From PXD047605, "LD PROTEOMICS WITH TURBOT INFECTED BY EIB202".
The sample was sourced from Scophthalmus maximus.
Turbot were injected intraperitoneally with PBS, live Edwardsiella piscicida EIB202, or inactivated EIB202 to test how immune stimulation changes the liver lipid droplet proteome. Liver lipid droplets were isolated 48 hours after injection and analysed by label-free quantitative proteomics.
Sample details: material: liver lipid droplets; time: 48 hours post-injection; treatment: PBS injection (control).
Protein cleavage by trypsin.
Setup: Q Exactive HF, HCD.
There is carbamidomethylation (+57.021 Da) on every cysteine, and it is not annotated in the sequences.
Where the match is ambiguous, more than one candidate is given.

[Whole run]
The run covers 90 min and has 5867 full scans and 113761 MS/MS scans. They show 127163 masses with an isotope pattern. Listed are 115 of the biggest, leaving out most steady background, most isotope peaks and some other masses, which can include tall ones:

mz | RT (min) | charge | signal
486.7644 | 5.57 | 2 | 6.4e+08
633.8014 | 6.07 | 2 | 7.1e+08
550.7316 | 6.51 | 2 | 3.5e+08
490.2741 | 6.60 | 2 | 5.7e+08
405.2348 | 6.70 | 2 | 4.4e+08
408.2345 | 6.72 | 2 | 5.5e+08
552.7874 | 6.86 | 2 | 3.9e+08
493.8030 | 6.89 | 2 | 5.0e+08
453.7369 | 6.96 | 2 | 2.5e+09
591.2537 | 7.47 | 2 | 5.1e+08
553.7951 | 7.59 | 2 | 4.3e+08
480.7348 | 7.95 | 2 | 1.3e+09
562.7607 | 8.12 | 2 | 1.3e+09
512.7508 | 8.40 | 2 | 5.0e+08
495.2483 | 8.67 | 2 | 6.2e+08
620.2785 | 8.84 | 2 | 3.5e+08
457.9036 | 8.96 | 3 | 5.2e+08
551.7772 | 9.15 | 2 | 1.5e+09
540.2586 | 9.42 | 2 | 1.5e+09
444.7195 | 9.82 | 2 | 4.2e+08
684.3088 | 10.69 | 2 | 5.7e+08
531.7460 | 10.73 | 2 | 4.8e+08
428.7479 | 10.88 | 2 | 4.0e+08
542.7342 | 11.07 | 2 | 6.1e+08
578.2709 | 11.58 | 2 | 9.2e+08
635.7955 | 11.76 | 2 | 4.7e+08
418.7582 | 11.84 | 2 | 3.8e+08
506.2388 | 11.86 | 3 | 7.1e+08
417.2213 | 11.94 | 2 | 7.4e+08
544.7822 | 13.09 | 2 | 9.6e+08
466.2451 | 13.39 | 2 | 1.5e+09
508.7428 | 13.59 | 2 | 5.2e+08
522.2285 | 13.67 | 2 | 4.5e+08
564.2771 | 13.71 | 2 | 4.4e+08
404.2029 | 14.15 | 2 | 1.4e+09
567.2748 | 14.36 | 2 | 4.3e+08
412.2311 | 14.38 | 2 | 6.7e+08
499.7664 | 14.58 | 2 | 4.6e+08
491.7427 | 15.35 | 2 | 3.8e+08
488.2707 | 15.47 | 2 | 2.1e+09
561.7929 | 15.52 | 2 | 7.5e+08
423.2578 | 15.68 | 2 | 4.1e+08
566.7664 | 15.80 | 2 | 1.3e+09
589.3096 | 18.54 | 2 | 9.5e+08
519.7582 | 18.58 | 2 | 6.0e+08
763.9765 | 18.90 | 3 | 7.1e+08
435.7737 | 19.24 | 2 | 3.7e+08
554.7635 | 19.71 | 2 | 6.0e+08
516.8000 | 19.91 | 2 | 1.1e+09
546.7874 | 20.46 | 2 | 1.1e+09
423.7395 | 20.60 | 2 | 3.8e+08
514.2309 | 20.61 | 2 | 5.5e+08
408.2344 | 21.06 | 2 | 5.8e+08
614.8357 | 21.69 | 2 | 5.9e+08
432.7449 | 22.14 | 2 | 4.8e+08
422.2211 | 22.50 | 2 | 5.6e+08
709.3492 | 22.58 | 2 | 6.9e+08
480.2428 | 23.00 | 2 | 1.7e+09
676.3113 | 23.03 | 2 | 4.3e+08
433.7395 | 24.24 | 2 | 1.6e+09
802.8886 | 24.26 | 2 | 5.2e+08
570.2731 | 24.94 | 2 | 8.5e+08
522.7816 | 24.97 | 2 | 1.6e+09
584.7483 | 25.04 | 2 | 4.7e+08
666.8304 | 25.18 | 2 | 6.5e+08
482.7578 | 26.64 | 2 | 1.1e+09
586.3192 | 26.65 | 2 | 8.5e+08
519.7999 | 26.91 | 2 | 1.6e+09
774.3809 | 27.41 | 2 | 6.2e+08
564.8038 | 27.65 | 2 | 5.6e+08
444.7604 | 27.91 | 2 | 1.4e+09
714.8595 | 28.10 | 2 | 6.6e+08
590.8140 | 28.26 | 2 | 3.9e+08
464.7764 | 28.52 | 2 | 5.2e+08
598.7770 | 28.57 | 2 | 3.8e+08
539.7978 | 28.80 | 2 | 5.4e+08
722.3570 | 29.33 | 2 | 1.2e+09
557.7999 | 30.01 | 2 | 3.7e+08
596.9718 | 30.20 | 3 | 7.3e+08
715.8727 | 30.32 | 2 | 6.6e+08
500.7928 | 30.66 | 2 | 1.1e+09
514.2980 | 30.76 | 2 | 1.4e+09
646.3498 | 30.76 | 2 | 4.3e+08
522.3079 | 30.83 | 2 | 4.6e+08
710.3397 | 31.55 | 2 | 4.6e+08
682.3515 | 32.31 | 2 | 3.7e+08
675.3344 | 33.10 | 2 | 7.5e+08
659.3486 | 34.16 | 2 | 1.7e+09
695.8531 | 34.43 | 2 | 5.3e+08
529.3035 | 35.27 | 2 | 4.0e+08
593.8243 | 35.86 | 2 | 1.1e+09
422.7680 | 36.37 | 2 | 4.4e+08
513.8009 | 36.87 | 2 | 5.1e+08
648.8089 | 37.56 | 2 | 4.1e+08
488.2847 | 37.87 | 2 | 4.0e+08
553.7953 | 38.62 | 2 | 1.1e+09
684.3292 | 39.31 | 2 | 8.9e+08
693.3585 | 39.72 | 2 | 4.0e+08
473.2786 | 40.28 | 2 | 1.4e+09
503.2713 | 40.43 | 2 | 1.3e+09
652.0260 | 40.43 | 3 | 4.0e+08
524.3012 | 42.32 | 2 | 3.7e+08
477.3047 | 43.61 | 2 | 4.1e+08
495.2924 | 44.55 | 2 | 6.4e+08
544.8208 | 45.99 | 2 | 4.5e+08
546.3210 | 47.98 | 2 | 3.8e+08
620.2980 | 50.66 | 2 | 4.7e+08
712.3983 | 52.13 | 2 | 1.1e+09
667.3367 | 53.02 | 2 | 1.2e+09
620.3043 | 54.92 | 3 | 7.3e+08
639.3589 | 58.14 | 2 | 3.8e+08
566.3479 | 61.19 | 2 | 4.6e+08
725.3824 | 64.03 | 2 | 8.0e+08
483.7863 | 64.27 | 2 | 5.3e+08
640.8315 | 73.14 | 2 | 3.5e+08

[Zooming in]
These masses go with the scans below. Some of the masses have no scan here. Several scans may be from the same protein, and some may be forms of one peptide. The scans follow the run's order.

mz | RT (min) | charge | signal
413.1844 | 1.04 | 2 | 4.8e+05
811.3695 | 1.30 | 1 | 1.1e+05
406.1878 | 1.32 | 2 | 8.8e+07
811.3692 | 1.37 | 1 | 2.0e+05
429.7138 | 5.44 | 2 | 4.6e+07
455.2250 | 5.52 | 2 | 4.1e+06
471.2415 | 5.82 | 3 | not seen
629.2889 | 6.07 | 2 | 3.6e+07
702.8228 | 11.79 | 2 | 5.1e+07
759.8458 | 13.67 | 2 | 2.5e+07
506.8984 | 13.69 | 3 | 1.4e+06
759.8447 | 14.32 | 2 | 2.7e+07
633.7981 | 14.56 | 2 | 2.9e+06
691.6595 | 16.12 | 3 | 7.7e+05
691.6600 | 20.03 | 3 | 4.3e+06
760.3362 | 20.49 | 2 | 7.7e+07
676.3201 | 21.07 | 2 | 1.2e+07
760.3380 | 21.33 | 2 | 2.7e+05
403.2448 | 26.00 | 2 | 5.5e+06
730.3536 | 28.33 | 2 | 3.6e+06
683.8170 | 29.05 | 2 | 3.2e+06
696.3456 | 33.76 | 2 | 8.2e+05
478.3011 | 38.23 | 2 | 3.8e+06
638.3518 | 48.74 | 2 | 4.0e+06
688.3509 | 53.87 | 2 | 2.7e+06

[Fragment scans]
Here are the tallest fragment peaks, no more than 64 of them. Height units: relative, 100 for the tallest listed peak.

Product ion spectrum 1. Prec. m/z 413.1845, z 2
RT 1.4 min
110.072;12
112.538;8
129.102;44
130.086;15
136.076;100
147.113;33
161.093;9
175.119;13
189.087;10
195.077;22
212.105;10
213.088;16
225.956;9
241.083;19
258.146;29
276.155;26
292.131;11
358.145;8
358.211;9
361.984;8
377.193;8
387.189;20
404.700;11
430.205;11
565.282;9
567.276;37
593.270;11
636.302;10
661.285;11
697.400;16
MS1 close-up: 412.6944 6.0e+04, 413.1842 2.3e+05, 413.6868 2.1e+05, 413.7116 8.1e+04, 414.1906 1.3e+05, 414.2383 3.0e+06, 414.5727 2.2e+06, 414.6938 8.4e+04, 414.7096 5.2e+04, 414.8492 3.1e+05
Annotated peaks: none made
Shortlist: unknown

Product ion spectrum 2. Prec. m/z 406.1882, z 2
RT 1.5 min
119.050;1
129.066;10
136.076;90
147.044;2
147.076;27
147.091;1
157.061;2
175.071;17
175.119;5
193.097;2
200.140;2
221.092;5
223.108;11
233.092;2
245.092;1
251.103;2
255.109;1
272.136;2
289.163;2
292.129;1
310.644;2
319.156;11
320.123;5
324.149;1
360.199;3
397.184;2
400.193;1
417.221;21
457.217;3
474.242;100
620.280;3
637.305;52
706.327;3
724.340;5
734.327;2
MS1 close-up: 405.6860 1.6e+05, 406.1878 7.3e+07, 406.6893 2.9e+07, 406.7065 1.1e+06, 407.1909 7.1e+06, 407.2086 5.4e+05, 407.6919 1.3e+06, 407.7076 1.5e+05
Annotated peaks:
175.119  y1 +R
289.163  y2 +N
360.199  y3 +A
417.221  y4 +G
474.242  y5 +G
637.305  y6 +Y
319.156  y6 2+
724.340  y7 +S
175.071  b2 +SS
272.136  y2-NH3
400.193  y4-NH3
457.217  y5-NH3
620.280  y6-NH3
310.644  y6-NH3 2+
706.327  y7-H2O
157.061  b2-H2O
320.123  b3-H2O
147.076  a2
397.184  precursor-H2O 2+
129.066  internal GA
193.097  internal YG-CO
221.092  internal YG
223.108  internal SY-CO
233.092  internal SY-H2O
251.103  internal SY
136.076  imm. Y
Shortlist:
1. SSYGGANR, firm
Protein: Keratin 8 (LOC118316376, A0A8D2ZVV4) (or a close relative)

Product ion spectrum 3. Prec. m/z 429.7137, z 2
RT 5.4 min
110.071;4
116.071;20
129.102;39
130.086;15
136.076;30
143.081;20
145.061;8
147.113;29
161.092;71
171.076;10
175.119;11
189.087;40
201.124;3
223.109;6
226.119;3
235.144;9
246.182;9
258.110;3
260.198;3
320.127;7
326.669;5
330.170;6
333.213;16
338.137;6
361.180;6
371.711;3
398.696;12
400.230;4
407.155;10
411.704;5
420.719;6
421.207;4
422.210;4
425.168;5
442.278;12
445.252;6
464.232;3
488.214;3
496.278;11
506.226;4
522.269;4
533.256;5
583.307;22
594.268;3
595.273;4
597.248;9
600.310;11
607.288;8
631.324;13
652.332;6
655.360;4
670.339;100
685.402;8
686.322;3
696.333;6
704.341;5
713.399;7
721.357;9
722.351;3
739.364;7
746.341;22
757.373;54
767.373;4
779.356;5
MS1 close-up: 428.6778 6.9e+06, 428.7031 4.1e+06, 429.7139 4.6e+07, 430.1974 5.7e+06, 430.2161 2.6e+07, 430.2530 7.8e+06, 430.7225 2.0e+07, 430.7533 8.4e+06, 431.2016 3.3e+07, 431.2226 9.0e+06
Annotated peaks:
147.113  y1 +K
246.182  y2 +V
333.213  y3 +S
496.278  y4 +Y
583.307  y5 +S
670.339  y6 +S
757.373  y7 +S
189.087  b2 +TS
129.102  y1-H2O
130.086  y1-NH3
652.332  y6-H2O
326.669  y6-H2O 2+
739.364  y7-H2O
171.076  b2-H2O
258.110  b3-H2O
161.092  a2
338.137  internal SSY
425.168  internal SSSY
136.076  imm. Y
Shortlist:
1. TSSSYSVK, firm
Protein: Keratin 8 (LOC118316376, A0A8D2ZVV4) (or a close relative)

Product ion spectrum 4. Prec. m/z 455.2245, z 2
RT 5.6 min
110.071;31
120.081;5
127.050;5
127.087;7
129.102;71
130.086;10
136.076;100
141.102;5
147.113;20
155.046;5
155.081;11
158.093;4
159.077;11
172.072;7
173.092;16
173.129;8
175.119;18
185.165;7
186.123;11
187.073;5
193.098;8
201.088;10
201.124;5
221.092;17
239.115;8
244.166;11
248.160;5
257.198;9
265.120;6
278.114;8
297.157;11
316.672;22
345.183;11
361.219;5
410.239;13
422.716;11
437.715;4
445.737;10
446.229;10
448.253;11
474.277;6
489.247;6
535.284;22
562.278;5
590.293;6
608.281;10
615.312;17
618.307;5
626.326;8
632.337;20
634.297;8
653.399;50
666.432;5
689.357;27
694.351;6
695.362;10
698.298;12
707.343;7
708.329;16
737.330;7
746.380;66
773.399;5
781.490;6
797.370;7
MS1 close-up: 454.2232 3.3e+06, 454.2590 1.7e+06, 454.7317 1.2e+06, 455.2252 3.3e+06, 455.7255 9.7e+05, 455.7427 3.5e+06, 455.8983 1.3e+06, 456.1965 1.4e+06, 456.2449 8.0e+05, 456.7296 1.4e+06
Annotated peaks:
175.119  y1 +R
361.219  y3 +VS
448.253  y4 +S
535.284  y5 +S
632.337  y6 +P
316.672  y6 2+
689.357  y7 +G
345.183  y7 2+
746.380  y8 +G
221.092  b2 +YG
278.114  b3 +G
158.093  y1-NH3
615.312  y6-NH3
193.098  a2
127.087  internal GP-CO
155.081  internal GP
136.076  imm. Y
Shortlist:
1. YGGPSSVSR, firm
Protein: Keratin 8 (LOC118316376, A0A8D2ZVV4) (or a close relative)

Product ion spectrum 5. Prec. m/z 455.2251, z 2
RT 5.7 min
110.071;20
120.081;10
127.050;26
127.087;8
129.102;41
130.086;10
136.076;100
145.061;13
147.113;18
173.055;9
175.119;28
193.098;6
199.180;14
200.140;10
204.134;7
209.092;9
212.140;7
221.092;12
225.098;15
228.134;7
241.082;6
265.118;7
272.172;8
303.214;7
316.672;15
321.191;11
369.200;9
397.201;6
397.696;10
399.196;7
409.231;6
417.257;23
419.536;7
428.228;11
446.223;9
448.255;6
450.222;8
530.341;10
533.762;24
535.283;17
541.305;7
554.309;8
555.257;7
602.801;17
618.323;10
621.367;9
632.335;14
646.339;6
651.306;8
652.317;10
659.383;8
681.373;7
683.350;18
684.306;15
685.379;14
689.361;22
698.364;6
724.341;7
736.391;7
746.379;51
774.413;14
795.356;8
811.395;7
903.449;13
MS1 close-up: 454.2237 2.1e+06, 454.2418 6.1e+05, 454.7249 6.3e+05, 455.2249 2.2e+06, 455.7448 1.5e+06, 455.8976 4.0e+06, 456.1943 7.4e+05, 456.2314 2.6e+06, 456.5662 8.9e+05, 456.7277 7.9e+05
Same precursor as scan 4 and at about the same time. Recurring here: scan 4's b2, y1, y4, y5, y6, y6 2+, y7 and y8.
Annotated peaks:
175.119  y1 +R
448.255  y4 +SVS
535.283  y5 +S
632.335  y6 +P
316.672  y6 2+
689.361  y7 +G
746.379  y8 +G
221.092  b2 +YG
193.098  a2
446.223  precursor-H2O 2+
136.076  imm. Y
Shortlist:
1. YGGPSSVSR, firm
Protein: Keratin 8 (LOC118316376, A0A8D2ZVV4) (or a close relative)

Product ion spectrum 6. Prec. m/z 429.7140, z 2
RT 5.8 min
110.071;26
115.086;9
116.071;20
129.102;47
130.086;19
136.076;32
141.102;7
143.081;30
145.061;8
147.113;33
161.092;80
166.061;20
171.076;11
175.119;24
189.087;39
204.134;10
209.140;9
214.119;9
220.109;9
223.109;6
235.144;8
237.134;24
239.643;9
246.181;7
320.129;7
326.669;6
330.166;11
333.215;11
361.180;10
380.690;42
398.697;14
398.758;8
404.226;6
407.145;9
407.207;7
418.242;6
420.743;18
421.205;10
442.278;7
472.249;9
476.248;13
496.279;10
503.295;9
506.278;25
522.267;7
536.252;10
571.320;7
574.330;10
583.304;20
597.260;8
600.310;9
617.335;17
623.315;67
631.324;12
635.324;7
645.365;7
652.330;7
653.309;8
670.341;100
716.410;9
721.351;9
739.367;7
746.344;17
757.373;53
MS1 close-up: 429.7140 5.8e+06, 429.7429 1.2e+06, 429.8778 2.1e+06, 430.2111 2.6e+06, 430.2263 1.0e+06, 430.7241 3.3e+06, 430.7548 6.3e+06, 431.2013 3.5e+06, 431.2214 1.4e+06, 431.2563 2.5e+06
The same precursor as scan 3 and at about the same time. Recurring here: scan 3's b2, y1, y2, y3, y4, y5, y6 and y7.
Annotated peaks:
147.113  y1 +K
246.181  y2 +V
333.215  y3 +S
496.279  y4 +Y
583.304  y5 +S
670.341  y6 +S
757.373  y7 +S
189.087  b2 +TS
129.102  y1-H2O
130.086  y1-NH3
652.330  y6-H2O
653.309  y6-NH3
326.669  y6-H2O 2+
739.367  y7-H2O
171.076  b2-H2O
161.092  a2
421.205  precursor-NH3 2+
136.076  imm. Y
Shortlist:
1. TSSSYSVK, firm
Protein: Keratin 8 (LOC118316376, A0A8D2ZVV4) (or a close relative)

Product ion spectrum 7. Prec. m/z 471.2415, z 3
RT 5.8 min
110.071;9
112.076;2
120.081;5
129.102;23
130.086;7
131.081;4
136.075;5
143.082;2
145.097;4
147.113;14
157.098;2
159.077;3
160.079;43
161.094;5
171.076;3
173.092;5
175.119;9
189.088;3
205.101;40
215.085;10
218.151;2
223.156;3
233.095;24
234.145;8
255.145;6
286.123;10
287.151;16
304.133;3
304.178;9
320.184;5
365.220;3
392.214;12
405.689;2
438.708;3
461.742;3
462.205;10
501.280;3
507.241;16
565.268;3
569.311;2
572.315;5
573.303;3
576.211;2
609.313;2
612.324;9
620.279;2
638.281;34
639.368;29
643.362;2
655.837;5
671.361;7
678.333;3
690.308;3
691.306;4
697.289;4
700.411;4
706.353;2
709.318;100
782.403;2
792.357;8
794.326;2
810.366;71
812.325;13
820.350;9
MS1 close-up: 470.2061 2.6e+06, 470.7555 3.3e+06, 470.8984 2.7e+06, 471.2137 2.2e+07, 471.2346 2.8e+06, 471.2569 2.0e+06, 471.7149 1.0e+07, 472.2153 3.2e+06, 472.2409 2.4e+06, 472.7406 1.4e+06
Annotated peaks:
175.119  y1 +R
501.280  y5
572.315  y6 +A
700.411  y7 +K
612.324  y12 2+
655.837  y13 2+ +S
189.088  b2 +TS
255.145  y2-NH3
171.076  b2-H2O
161.094  a2
136.075  imm. Y
Shortlist:
1. TSSSYSVKASAAPR, good
Protein: Keratin 8 (LOC118316376, A0A8D2ZVV4) (or a close relative)
Likely co-fragmented peptide: MTAMDSASK/2 at m/z 471.21, with y1 147.113, b2 233.095, y2 234.145, b3 304.133, y4 392.214, y5 507.241, y6 638.281, y7 709.318, y8 810.366

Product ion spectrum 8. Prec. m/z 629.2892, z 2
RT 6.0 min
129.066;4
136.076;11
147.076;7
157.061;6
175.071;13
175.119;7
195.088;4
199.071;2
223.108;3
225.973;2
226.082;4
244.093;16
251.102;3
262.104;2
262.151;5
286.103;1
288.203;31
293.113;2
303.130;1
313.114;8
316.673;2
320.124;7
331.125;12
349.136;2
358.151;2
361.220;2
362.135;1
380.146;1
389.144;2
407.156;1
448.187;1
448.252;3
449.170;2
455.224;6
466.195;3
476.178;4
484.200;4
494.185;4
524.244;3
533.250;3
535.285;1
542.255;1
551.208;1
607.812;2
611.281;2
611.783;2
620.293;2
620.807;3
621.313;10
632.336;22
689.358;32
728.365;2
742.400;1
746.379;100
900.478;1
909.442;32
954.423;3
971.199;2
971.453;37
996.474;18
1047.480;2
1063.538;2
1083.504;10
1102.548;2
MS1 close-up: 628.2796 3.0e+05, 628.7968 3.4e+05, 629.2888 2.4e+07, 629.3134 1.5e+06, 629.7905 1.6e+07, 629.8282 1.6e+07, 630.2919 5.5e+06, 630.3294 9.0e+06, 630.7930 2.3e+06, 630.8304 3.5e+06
Relative to scan 5, this peptide measures about 348.13 Da heavier. Shared peaks include scan 5's y1, y4, y5, y6, y6 2+, y7 and y8.
Annotated peaks:
175.119  y1 +R
262.151  y2 +S
361.220  y3 +V
448.252  y4 +S
535.285  y5 +S
632.336  y6 +P
316.673  y6 2+
689.358  y7 +G
746.379  y8 +G
909.442  y9 +Y
455.224  y9 2+
996.474  y10 +S
1083.504  y11 +S
542.255  y11 2+
175.071  b2 +SS
262.104  b3 +S
349.136  b4 +S
728.365  y8-H2O
533.250  y11-H2O 2+
157.061  b2-H2O
244.093  b3-H2O
331.125  b4-H2O
494.185  b5-H2O
551.208  b6-H2O
147.076  a2
223.108  internal SY-CO
251.102  internal SY
136.076  imm. Y
Shortlist:
1. SSSSYGGPSSVSR, firm
Protein: Keratin 8 (LOC118316376, A0A8D2ZVV4) (or a close relative)

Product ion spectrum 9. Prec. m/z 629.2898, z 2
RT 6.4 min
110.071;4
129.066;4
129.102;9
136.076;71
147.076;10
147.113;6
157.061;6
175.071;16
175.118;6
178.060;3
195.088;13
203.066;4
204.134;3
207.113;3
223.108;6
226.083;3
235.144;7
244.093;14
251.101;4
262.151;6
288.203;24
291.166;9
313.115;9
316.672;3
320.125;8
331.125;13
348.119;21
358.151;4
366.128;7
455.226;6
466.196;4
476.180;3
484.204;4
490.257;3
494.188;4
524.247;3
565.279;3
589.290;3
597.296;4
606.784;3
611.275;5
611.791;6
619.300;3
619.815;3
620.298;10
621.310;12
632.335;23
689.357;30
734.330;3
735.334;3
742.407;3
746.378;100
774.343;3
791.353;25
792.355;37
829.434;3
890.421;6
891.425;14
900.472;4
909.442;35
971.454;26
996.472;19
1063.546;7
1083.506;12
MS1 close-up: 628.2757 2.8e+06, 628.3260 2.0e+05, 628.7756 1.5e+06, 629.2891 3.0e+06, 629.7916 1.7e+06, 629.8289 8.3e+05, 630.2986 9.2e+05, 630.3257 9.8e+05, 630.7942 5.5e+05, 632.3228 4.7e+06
The same precursor as scan 8 and at about the same time. The peaks in common include scan 8's y6, y6 2+, y7, y8, y9, y9 2+, y10 and y11.
Annotated peaks:
175.118  y1 +R
262.151  y2 +S
632.335  y6
316.672  y6 2+
689.357  y7 +G
746.378  y8 +G
909.442  y9 +Y
455.226  y9 2+
996.472  y10 +S
1083.506  y11 +S
175.071  b2 +SS
891.425  y9-H2O
157.061  b2-H2O
244.093  b3-H2O
331.125  b4-H2O
494.188  b5-H2O
147.076  a2
223.108  internal SY-CO
251.101  internal SY
136.076  imm. Y
Shortlist:
1. SSSSYGGPSSVSR, firm
Protein: Keratin 8 (LOC118316376, A0A8D2ZVV4) (or a close relative)

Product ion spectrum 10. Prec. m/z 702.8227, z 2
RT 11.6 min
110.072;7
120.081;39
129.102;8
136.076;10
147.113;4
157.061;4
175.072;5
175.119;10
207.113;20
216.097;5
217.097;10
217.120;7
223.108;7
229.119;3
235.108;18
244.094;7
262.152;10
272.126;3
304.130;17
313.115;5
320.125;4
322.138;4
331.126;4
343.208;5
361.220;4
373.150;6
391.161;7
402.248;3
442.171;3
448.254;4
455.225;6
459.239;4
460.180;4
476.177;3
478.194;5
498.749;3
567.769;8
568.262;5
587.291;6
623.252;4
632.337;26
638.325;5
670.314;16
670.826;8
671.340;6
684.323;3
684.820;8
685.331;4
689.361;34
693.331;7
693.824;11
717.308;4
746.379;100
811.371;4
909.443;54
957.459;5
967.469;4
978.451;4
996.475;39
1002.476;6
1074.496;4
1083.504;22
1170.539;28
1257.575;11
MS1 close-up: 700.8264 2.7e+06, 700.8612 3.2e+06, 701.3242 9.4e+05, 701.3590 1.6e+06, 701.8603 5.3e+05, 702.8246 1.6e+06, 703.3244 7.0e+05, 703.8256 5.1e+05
Relative to scan 9, this peptide measures about 147.07 Da heavier. Shared peaks include scan 9's y2, y6, y7, y8, y9, y9 2+, y10 and y11. Shifted by that mass: scan 9's b2 to 322.138 (b3 here).
Annotated peaks:
175.119  y1 +R
262.152  y2 +S
361.220  y3 +V
448.254  y4 +S
632.337  y6 +PS
689.361  y7 +G
746.379  y8 +G
909.443  y9 +Y
455.225  y9 2+
996.475  y10 +S
1083.504  y11 +S
1170.539  y12 +S
1257.575  y13 +S
235.108  b2 +FS
322.138  b3 +S
343.208  y3-H2O
217.097  b2-H2O
304.130  b3-H2O
391.161  b4-H2O
478.194  b5-H2O
207.113  a2
693.824  precursor-H2O 2+
157.061  internal SS-H2O
175.072  internal SS
272.126  internal PSS
120.081  imm. F
136.076  imm. Y
Shortlist:
1. FSSSSYGGPSSVSR, firm
Protein: Keratin 8 (LOC118316376, A0A8D2ZVV4) (or a close relative)

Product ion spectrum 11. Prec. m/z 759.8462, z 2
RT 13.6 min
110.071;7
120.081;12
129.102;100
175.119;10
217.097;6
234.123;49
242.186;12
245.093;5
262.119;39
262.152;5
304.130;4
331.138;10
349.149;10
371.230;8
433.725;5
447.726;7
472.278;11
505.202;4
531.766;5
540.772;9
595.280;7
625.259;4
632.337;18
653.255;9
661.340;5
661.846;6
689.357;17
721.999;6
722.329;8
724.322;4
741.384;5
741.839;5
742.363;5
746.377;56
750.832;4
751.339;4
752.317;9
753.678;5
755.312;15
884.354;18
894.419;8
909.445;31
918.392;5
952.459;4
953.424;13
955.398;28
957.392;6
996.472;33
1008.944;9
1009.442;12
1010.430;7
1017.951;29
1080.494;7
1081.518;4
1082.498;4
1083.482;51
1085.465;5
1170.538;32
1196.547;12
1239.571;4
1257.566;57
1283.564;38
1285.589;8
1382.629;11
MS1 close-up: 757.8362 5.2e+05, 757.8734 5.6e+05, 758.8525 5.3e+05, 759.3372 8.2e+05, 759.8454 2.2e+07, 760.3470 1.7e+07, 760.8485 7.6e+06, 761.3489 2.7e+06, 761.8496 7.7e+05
Relative to scan 10, this peptide measures about 114.05 Da heavier. Recurring here: scan 10's y2, y6, y7, y8, y9, y10, y12 and y13. Shifted by that mass: scan 10's b2 to 349.149 (b3 here).
Annotated peaks:
175.119  y1 +R
262.152  y2 +S
632.337  y6
689.357  y7 +G
746.377  y8 +G
909.445  y9 +Y
996.472  y10 +S
1170.538  y12 +SS
1257.566  y13 +S
262.119  b2 +NF
349.149  b3 +S
1239.571  y13-H2O
245.093  b2-NH3
331.138  b3-H2O
505.202  b5-H2O
234.123  a2
750.832  precursor-H2O 2+
751.339  precursor-NH3 2+
120.081  imm. F
Shortlist:
1. NFSSSSYGGPSSVSR, firm
Protein: Keratin 8 (LOC118316376, A0A8D2ZVV4) (or a close relative)
Likely co-fragmented peptide: LKEAEEGHVSLQAECEQYR/3 at m/z 759.36, with b2 242.186, b3 371.230, y4 595.280, y5 755.312, y6 884.354, y7 955.398, y10 1283.564, y11 1382.629

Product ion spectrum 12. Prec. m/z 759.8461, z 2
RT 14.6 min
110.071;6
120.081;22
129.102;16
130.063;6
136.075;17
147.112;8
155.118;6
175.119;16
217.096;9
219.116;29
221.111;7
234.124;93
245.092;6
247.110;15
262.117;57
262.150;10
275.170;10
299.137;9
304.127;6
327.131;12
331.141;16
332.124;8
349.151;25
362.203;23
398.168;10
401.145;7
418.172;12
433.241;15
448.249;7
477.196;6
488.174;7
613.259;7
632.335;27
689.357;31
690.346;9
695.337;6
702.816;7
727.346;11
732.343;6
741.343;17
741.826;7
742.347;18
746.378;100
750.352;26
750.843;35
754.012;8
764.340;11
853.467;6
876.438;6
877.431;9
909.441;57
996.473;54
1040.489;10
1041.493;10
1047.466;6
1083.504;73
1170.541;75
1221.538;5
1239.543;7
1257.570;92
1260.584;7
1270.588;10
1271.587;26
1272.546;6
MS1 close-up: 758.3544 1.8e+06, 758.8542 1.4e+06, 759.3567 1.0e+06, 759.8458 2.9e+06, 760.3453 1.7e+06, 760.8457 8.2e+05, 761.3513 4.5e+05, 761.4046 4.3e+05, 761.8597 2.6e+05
Same precursor as scan 11. Shared peaks include that scan's y2, y6, y7, y8, y9, y10, y12 and y13.
Annotated peaks:
175.119  y1 +R
262.150  y2 +S
448.249  y4 +SV
632.335  y6 +PS
689.357  y7 +G
746.378  y8 +G
909.441  y9 +Y
996.473  y10 +S
1083.504  y11 +S
1170.541  y12 +S
1257.570  y13 +S
702.816  y14 2+ +F
262.117  b2 +NF
349.151  b3 +S
245.092  b2-NH3
331.141  b3-H2O
332.124  b3-NH3
418.172  b4-H2O
234.124  a2
750.843  precursor-H2O 2+
299.137  internal GGPS
120.081  imm. F
136.075  imm. Y
Shortlist:
1. NFSSSSYGGPSSVSR, firm
Protein: Keratin 8 (LOC118316376, A0A8D2ZVV4) (or a close relative)

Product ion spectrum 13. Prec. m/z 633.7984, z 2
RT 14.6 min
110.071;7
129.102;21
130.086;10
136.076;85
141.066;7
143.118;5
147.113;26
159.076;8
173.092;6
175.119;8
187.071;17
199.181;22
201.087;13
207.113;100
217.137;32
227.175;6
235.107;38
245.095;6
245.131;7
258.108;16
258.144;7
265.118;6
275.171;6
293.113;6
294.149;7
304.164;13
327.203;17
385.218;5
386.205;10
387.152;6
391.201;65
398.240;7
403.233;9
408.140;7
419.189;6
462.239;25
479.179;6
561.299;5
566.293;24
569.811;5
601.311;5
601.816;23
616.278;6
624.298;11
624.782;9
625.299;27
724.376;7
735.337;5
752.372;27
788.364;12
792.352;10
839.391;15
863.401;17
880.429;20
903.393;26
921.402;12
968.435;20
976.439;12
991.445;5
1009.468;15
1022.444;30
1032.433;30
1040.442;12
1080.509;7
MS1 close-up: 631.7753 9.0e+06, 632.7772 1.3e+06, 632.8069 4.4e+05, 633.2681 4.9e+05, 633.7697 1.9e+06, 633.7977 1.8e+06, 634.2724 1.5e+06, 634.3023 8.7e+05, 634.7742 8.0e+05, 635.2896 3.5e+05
Annotated peaks:
147.113  y1 +K
275.171  y2 +Q
403.233  y3 +Q
566.293  y4 +Y
752.372  y5 +W
880.429  y6 +Q
1009.468  y7 +E
1080.509  y8 +A
187.071  b2 +AD
258.108  b3 +A
387.152  b4 +E
129.102  y1-H2O
130.086  y1-NH3
258.144  y2-NH3
385.218  y3-H2O
386.205  y3-NH3
863.401  y6-NH3
159.076  a2
624.782  precursor-H2O 2+
136.076  imm. Y
Shortlist:
1. ADAEQWYQQK, good
Protein: a variant or close relative of Keratin 8 (LOC118316376, A0A8D2ZVV4)

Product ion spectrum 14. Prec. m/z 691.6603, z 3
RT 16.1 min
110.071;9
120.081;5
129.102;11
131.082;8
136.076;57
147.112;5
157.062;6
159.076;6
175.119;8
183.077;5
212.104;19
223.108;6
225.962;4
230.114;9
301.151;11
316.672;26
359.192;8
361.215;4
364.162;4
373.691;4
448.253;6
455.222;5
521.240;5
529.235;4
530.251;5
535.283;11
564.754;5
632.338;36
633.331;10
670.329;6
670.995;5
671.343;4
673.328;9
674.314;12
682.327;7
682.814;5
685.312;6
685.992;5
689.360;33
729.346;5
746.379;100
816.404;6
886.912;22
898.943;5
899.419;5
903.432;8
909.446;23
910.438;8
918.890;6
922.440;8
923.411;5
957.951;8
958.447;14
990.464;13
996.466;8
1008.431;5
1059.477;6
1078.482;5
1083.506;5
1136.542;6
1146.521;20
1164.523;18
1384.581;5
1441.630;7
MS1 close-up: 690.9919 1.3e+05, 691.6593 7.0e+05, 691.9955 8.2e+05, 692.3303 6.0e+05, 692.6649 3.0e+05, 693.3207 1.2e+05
Against scan 11, this peptide measures about 554.28 Da heavier. Recurring here: that scan's y1, y6, y7, y8, y9 and y10. Moved by the same mass: scan 11's b2 to 816.404 (b8 here), b3 to 903.432 (b9 here).
Annotated peaks:
175.119  y1 +R
361.215  y3 +VS
448.253  y4 +S
535.283  y5 +S
632.338  y6 +P
316.672  y6 2+
689.360  y7 +G
746.379  y8 +G
373.691  y8 2+
909.446  y9 +Y
455.222  y9 2+
996.466  y10 +S
1083.506  y11 +S
886.912  y17 2+
922.440  y18 2+ +A
957.951  y19 2+ +A
159.076  b2 +AS
230.114  b3 +A
301.151  b4 +A
816.404  b8
903.432  b9 +S
990.464  b10 +S
1164.523  b12 +SS
1441.630  b15 +YGG
671.343  y7-H2O
729.346  y8-NH3
212.104  b3-H2O
1059.477  b11-H2O
530.251  b11-H2O 2+
1146.521  b12-H2O
131.082  a2
685.992  precursor-NH3 3+
120.081  imm. F
136.076  imm. Y
958.447  y19 2+ isotope
Shortlist:
1. ASAAPRN(deam)FSSSSYGGPSSVSR, good
Protein: Keratin 8 (LOC118316376, A0A8D2ZVV4) (or a close relative)

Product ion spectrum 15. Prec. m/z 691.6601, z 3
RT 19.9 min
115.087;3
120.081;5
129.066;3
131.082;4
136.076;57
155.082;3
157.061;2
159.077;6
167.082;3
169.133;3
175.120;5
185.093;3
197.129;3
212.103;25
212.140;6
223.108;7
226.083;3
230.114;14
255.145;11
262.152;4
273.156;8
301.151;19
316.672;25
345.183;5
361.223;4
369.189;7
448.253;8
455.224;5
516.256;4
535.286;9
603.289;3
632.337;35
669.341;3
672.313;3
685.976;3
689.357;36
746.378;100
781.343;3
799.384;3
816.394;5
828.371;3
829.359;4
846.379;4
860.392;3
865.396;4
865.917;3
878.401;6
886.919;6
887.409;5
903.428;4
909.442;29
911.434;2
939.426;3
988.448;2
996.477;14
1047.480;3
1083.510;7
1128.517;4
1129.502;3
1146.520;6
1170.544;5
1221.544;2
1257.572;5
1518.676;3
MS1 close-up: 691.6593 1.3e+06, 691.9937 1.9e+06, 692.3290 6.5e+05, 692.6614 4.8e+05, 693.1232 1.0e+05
Same precursor as scan 14, but 4 min later. A modification may sit on another residue here, which would move the fragments between the two sites. The peaks in common include scan 14's y6 2+, y7, y8, y9, y9 2+, y10, y11 and y17 2+.
Annotated peaks:
175.120  y1 +R
262.152  y2 +S
361.223  y3 +V
448.253  y4 +S
535.286  y5 +S
632.337  y6 +P
316.672  y6 2+
689.357  y7 +G
345.183  y7 2+
746.378  y8 +G
909.442  y9 +Y
455.224  y9 2+
996.477  y10 +S
1083.510  y11 +S
1170.544  y12 +S
1257.572  y13 +S
1518.676  y15 +NF
886.919  y17 2+ +PR(cit)
159.077  b2 +AS
230.114  b3 +A
301.151  b4 +A
669.341  b7 +PR(cit)N
816.394  b8 +F
903.428  b9 +S
878.401  y17-NH3 2+
212.103  b3-H2O
799.384  b8-NH3
1146.520  b12-H2O
131.082  a2
273.156  a4
685.976  precursor-NH3 3+
155.082  internal GP
167.082  internal PS-H2O
185.093  internal PS
255.145  internal PR(cit)
369.189  internal PR(cit)N
516.256  internal PR(cit)NF
603.289  internal PR(cit)NFS
120.081  imm. F
136.076  imm. Y
Shortlist:
1. ASAAPR(cit)NFSSSSYGGPSSVSR, good
Protein: Keratin 8 (LOC118316376, A0A8D2ZVV4) (or a close relative)

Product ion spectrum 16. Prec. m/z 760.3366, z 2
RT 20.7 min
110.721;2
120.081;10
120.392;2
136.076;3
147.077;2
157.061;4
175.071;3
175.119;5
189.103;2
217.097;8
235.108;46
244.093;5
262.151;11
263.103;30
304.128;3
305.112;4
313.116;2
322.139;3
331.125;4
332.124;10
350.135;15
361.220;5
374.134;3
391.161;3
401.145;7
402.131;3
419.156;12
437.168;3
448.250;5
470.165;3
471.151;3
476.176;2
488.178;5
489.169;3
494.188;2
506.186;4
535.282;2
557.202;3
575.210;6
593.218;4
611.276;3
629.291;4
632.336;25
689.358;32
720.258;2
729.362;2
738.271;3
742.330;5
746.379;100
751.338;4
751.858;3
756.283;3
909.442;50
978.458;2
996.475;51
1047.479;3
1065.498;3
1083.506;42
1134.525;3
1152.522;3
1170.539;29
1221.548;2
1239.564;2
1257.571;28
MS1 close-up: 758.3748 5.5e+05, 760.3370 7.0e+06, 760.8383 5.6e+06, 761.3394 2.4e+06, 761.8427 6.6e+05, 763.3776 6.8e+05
Against scan 11, this peptide measures about 0.98 Da heavier. The peaks in common include scan 11's y2, y6, y7, y8, y9, y10, y12 and y13. Moved by the same mass: scan 11's b2 to 263.103, b3 to 350.135.
Annotated peaks:
175.119  y1 +R
262.151  y2 +S
361.220  y3 +V
448.250  y4 +S
535.282  y5 +S
632.336  y6 +P
689.358  y7 +G
746.379  y8 +G
909.442  y9 +Y
996.475  y10 +S
1083.506  y11 +S
1170.539  y12 +S
1257.571  y13 +S
629.291  y13 2+
263.103  b2 +N(deam)F
350.135  b3 +S
437.168  b4 +S
978.458  y10-H2O
1065.498  y11-H2O
1152.522  y12-H2O
1239.564  y13-H2O
332.124  b3-H2O
419.156  b4-H2O
506.186  b5-H2O
593.218  b6-H2O
756.283  b7-H2O
235.108  a2
322.139  a3
751.338  precursor-H2O 2+
147.077  internal SS-CO
157.061  internal SS-H2O
175.071  internal SS
120.081  imm. F
136.076  imm. Y
Shortlist:
1. N(deam)FSSSSYGGPSSVSR, firm
Protein: Keratin 8 (LOC118316376, A0A8D2ZVV4) (or a close relative)

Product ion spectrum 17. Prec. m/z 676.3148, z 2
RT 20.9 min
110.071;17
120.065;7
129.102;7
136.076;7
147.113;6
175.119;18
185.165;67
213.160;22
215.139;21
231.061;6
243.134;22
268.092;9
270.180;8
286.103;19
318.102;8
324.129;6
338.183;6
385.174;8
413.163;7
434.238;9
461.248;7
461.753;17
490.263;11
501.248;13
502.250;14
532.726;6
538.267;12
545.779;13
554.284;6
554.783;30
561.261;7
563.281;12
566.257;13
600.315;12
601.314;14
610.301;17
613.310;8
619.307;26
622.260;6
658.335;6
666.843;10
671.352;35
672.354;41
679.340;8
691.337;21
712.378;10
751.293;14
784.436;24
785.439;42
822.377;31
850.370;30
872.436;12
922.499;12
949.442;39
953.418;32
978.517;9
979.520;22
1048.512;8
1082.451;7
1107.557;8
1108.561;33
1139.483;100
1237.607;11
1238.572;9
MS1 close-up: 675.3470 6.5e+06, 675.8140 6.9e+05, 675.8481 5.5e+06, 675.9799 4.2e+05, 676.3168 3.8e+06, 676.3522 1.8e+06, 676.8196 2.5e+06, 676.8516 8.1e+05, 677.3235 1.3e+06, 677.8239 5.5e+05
Annotated peaks:
175.119  y1 +R
622.260  y5
751.293  y6 +E
850.370  y7 +V
949.442  y8 +V
1048.512  y9 +V
502.250  b5
601.314  b6 +V
286.103  b3-H2O
385.174  b4-H2O
Shortlist:
1. DTSVVVEMDNSR, good
Protein: Keratin 8 (LOC118316376, A0A8D2ZVV4) (or a close relative)
Likely co-fragmented peptide: LVGEMMQETSAR/2 at m/z 676.32, with b2 213.160, b3 270.180, y4 434.238, y5 563.281, y6 691.337, y7 822.377, y8 953.418, y10 1139.483

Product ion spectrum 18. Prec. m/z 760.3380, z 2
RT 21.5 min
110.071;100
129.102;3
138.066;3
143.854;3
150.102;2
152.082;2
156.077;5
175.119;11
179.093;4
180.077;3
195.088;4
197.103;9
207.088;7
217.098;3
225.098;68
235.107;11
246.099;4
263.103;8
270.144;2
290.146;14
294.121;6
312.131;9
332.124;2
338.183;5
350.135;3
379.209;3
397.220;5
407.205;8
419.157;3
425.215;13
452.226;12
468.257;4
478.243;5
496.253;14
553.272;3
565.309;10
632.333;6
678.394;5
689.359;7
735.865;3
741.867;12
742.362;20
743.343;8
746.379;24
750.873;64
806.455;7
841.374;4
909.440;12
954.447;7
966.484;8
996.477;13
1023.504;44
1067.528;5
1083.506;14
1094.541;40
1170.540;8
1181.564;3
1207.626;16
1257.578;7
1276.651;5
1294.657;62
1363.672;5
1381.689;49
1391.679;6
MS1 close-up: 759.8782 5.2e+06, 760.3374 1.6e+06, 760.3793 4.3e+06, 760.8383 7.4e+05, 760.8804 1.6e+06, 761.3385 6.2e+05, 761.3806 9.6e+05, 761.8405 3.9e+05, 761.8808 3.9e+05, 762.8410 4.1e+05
Same precursor as scan 16. Shared peaks include scan 16's y6, y7, y8, y9, y10, y11, y12 and y13.
Annotated peaks:
175.119  y1 +R
632.333  y6
689.359  y7 +G
746.379  y8 +G
909.440  y9 +Y
996.477  y10 +S
1083.506  y11 +S
1170.540  y12 +S
1257.578  y13 +S
263.103  b2 +N(deam)F
350.135  b3 +S
332.124  b3-H2O
419.157  b4-H2O
235.107  a2
Shortlist:
1. N(deam)FSSSSYGGPSSVSR, firm
Protein: Keratin 8 (LOC118316376, A0A8D2ZVV4) (or a close relative)

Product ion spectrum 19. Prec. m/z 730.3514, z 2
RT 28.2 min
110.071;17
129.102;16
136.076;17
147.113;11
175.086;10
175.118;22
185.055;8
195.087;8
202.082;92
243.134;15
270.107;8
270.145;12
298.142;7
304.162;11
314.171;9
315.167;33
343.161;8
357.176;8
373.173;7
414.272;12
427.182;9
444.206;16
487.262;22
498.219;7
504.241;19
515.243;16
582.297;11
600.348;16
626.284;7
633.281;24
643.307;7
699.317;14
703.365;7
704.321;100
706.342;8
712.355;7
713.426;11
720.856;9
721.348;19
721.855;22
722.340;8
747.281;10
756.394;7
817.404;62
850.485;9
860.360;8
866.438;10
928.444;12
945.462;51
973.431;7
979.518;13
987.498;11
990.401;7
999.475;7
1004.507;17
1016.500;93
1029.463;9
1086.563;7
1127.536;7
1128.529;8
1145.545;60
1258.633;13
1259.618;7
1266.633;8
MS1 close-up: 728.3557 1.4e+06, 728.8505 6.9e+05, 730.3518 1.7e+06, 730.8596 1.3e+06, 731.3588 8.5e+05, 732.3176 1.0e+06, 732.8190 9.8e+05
Annotated peaks:
175.118  y1 +R
304.162  y2 +E
504.241  y4 +AE
633.281  y5 +E
704.321  y6 +A
817.404  y7 +I
945.462  y8 +Q
1016.500  y9 +A
1145.545  y10 +E
1258.633  y11 +L
202.082  b2 +SN
315.167  b3 +L
444.206  b4 +E
515.243  b5 +A
643.307  b6 +Q
756.394  b7 +I
928.444  y8-NH3
999.475  y9-NH3
1127.536  y10-H2O
1128.529  y10-NH3
185.055  b2-NH3
298.142  b3-NH3
427.182  b4-NH3
498.219  b5-NH3
626.284  b6-NH3
721.348  precursor-H2O 2+
243.134  internal LE
314.171  internal LEA
357.176  internal NLE
721.855  precursor-H2O 2+ isotope
Shortlist:
1. SNLEAQIAEAEER, good
Protein: a variant or close relative of Keratin 8 (LOC118316376, A0A8D2ZVV4)

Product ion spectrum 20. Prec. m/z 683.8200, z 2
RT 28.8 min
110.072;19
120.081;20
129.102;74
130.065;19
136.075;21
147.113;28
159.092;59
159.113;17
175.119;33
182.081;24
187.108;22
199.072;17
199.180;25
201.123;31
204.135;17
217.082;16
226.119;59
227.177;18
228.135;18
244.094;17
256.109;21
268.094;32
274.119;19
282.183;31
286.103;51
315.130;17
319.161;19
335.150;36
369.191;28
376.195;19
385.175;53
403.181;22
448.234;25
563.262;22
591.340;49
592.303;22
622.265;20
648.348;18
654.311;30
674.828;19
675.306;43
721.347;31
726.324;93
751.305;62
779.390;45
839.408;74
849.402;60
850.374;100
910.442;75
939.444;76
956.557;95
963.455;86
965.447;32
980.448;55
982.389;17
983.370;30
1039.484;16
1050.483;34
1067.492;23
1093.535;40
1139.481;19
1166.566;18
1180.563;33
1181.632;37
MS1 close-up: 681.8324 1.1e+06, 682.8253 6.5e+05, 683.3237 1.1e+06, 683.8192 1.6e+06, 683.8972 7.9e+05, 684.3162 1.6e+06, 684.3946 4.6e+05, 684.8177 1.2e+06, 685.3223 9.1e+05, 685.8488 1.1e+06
Annotated peaks:
175.119  y1 +R
592.303  y5
721.347  y6 +E
849.402  y7 +Q
980.448  y8 +M
1093.535  y9 +L
1180.563  y10 +S
274.119  b2 +WS
256.109  b2-H2O
369.191  b3-H2O
675.306  precursor-NH3 2+
159.092  imm. W
Shortlist:
1. WSLMQEQTTSR, good
Protein: a variant or close relative of Keratin 8 (LOC118316376, A0A8D2ZVV4)
Likely co-fragmented peptide: DTSVIVEMDNSR/2 at m/z 683.32, with b2 217.082, y3 376.195, b4 403.181, y5 622.265, y6 751.305, y7 850.374, y8 963.455

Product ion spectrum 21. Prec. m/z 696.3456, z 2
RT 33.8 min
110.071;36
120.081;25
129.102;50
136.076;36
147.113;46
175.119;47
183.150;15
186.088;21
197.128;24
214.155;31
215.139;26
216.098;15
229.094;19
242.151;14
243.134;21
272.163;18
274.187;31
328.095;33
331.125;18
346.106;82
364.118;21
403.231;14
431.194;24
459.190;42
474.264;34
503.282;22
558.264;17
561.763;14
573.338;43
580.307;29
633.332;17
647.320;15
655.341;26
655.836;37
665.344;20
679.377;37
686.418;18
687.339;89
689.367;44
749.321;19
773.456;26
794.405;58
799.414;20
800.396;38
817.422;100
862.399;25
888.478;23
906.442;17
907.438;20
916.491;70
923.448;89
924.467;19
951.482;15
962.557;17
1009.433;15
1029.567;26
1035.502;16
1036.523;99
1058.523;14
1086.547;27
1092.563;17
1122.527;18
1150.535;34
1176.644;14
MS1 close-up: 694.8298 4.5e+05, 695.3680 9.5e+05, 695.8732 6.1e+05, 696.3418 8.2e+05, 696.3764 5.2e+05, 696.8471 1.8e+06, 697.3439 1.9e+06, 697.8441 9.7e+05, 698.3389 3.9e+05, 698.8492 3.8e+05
Annotated peaks:
175.119  y1 +R
274.187  y2 +V
403.231  y3 +E
474.264  y4 +A
573.338  y5 +V
686.418  y6 +I
773.456  y7 +S
888.478  y8 +D
1035.502  y9 +M(ox)
1150.535  y10 +D
242.151  b2 +QL
1086.547  y10-CH4SO
214.155  a2
687.339  precursor-H2O 2+
Shortlist:
1. QLDM(ox)DSIVAEVR, firm
Protein: a variant or close relative of Keratin 8 (LOC118316376, A0A8D2ZVV4)

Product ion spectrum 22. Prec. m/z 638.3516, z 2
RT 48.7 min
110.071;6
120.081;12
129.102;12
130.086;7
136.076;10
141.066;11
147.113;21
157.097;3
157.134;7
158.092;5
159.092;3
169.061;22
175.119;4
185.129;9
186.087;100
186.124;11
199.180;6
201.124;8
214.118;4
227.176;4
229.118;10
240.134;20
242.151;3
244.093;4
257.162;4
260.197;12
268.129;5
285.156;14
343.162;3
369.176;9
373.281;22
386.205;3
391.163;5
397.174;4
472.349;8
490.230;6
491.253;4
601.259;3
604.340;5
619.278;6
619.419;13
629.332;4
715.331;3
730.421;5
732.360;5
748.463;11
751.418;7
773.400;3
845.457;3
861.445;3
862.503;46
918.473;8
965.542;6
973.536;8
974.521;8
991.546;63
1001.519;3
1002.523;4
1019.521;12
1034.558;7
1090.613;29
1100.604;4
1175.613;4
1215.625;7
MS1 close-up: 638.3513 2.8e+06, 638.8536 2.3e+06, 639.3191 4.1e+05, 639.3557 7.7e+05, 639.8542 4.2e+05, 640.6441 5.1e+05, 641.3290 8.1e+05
Annotated peaks:
147.113  y1 +K
260.197  y2 +L
373.281  y3 +L
472.349  y4 +V
619.419  y5 +F
748.463  y6 +E
862.503  y7 +N
991.546  y8 +E
1090.613  y9 +V
186.087  b2 +AN
285.156  b3 +V
129.102  y1-H2O
130.086  y1-NH3
973.536  y8-H2O
974.521  y8-NH3
169.061  b2-NH3
268.129  b3-NH3
397.174  b4-NH3
158.092  a2
257.162  a3
186.124  internal NV-CO
199.180  internal LL-CO
201.124  internal VE-CO
214.118  internal NV
227.176  internal LL
229.118  internal VE
244.093  internal EN
343.162  internal NVE
391.163  internal NEF
490.230  internal NEFV
120.081  imm. F
Shortlist:
1. ANVENEFVLLK, firm
Protein: a variant or close relative of Keratin 8 (LOC118316376, A0A8D2ZVV4)

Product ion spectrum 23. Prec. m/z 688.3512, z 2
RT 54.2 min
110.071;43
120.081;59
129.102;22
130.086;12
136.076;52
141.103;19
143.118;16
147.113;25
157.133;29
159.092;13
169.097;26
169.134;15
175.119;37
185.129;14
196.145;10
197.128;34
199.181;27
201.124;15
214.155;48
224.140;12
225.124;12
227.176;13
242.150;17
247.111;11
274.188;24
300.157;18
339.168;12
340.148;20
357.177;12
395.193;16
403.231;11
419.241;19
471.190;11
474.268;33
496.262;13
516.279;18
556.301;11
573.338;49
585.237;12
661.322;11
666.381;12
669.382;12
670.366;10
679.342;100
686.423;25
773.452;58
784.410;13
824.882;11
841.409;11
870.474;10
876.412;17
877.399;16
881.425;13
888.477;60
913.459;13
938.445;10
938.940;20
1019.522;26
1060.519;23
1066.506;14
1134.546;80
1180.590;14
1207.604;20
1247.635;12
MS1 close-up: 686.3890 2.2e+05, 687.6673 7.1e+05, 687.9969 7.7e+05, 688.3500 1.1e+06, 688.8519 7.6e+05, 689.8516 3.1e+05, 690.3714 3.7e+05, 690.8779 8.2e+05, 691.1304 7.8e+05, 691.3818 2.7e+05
Relative to scan 21, this peptide measures about 15.99 Da lighter. Shared peaks include scan 21's y1, y2, y3, y4, y5, y6, y7 and y8. Shifted by that mass: scan 21's y9 to 1019.522, y10 to 1134.546.
Annotated peaks:
175.119  y1 +R
274.188  y2 +V
403.231  y3 +E
474.268  y4 +A
573.338  y5 +V
686.423  y6 +I
773.452  y7 +S
888.477  y8 +D
1019.522  y9 +M
1134.546  y10 +D
1247.635  y11 +L
242.150  b2 +QL
357.177  b3 +D
870.474  y8-H2O
224.140  b2-H2O
225.124  b2-NH3
339.168  b3-H2O
340.148  b3-NH3
471.190  b4-NH3
585.237  b5-H2O
214.155  a2
679.342  precursor-H2O 2+
201.124  internal SI
300.157  internal VAE
Shortlist:
1. QLDMDSIVAEVR, firm
Protein: a variant or close relative of Keratin 8 (LOC118316376, A0A8D2ZVV4)

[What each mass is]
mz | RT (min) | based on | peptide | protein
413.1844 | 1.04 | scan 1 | not assigned | -
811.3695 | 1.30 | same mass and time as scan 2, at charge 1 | SSYGGANR | Keratin 8 (A0A8D2ZVV4) (or a close relative)
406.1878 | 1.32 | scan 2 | SSYGGANR | Keratin 8 (A0A8D2ZVV4) (or a close relative)
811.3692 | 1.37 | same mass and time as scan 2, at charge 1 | SSYGGANR | Keratin 8 (A0A8D2ZVV4) (or a close relative)
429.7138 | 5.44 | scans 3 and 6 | TSSSYSVK | Keratin 8 (A0A8D2ZVV4) (or a close relative)
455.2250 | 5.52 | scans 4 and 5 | YGGPSSVSR | Keratin 8 (A0A8D2ZVV4) (or a close relative)
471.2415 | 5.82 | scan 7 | TSSSYSVKASAAPR | Keratin 8 (A0A8D2ZVV4) (or a close relative)
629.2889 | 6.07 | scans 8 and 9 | SSSSYGGPSSVSR | Keratin 8 (A0A8D2ZVV4) (or a close relative)
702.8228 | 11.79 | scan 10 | FSSSSYGGPSSVSR | Keratin 8 (A0A8D2ZVV4) (or a close relative)
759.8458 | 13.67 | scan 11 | NFSSSSYGGPSSVSR | Keratin 8 (A0A8D2ZVV4) (or a close relative)
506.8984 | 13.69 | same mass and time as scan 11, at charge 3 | NFSSSSYGGPSSVSR | Keratin 8 (A0A8D2ZVV4) (or a close relative)
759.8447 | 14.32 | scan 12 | NFSSSSYGGPSSVSR | Keratin 8 (A0A8D2ZVV4) (or a close relative)
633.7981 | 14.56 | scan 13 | ADAEQWYQQK | a variant or close relative of Keratin 8 (A0A8D2ZVV4)
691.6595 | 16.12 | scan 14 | ASAAPRN(deam)FSSSSYGGPSSVSR | Keratin 8 (A0A8D2ZVV4) (or a close relative)
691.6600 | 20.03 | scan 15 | ASAAPR(cit)NFSSSSYGGPSSVSR | Keratin 8 (A0A8D2ZVV4) (or a close relative)
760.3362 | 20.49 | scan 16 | N(deam)FSSSSYGGPSSVSR | Keratin 8 (A0A8D2ZVV4) (or a close relative)
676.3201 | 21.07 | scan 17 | DTSVVVEMDNSR | Keratin 8 (A0A8D2ZVV4) (or a close relative)
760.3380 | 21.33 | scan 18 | N(deam)FSSSSYGGPSSVSR | Keratin 8 (A0A8D2ZVV4) (or a close relative)
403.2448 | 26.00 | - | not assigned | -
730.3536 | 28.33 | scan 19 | SNLEAQIAEAEER | a variant or close relative of Keratin 8 (A0A8D2ZVV4)
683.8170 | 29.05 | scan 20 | WSLMQEQTTSR | a variant or close relative of Keratin 8 (A0A8D2ZVV4)
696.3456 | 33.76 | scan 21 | QLDM(ox)DSIVAEVR | a variant or close relative of Keratin 8 (A0A8D2ZVV4)
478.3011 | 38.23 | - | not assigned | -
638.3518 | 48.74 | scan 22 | ANVENEFVLLK | a variant or close relative of Keratin 8 (A0A8D2ZVV4)
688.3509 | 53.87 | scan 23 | QLDMDSIVAEVR | a variant or close relative of Keratin 8 (A0A8D2ZVV4)

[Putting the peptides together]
- Scans 2, 3, 4, 5, 6, 7, 8, 9, 10, 11, 12, 13, 14, 15, 16, 17, 18, 19, 20, 21, 22 and 23: 14 peptides of Keratin 8 (LOC118316376, A0A8D2ZVV4) or of its close relatives.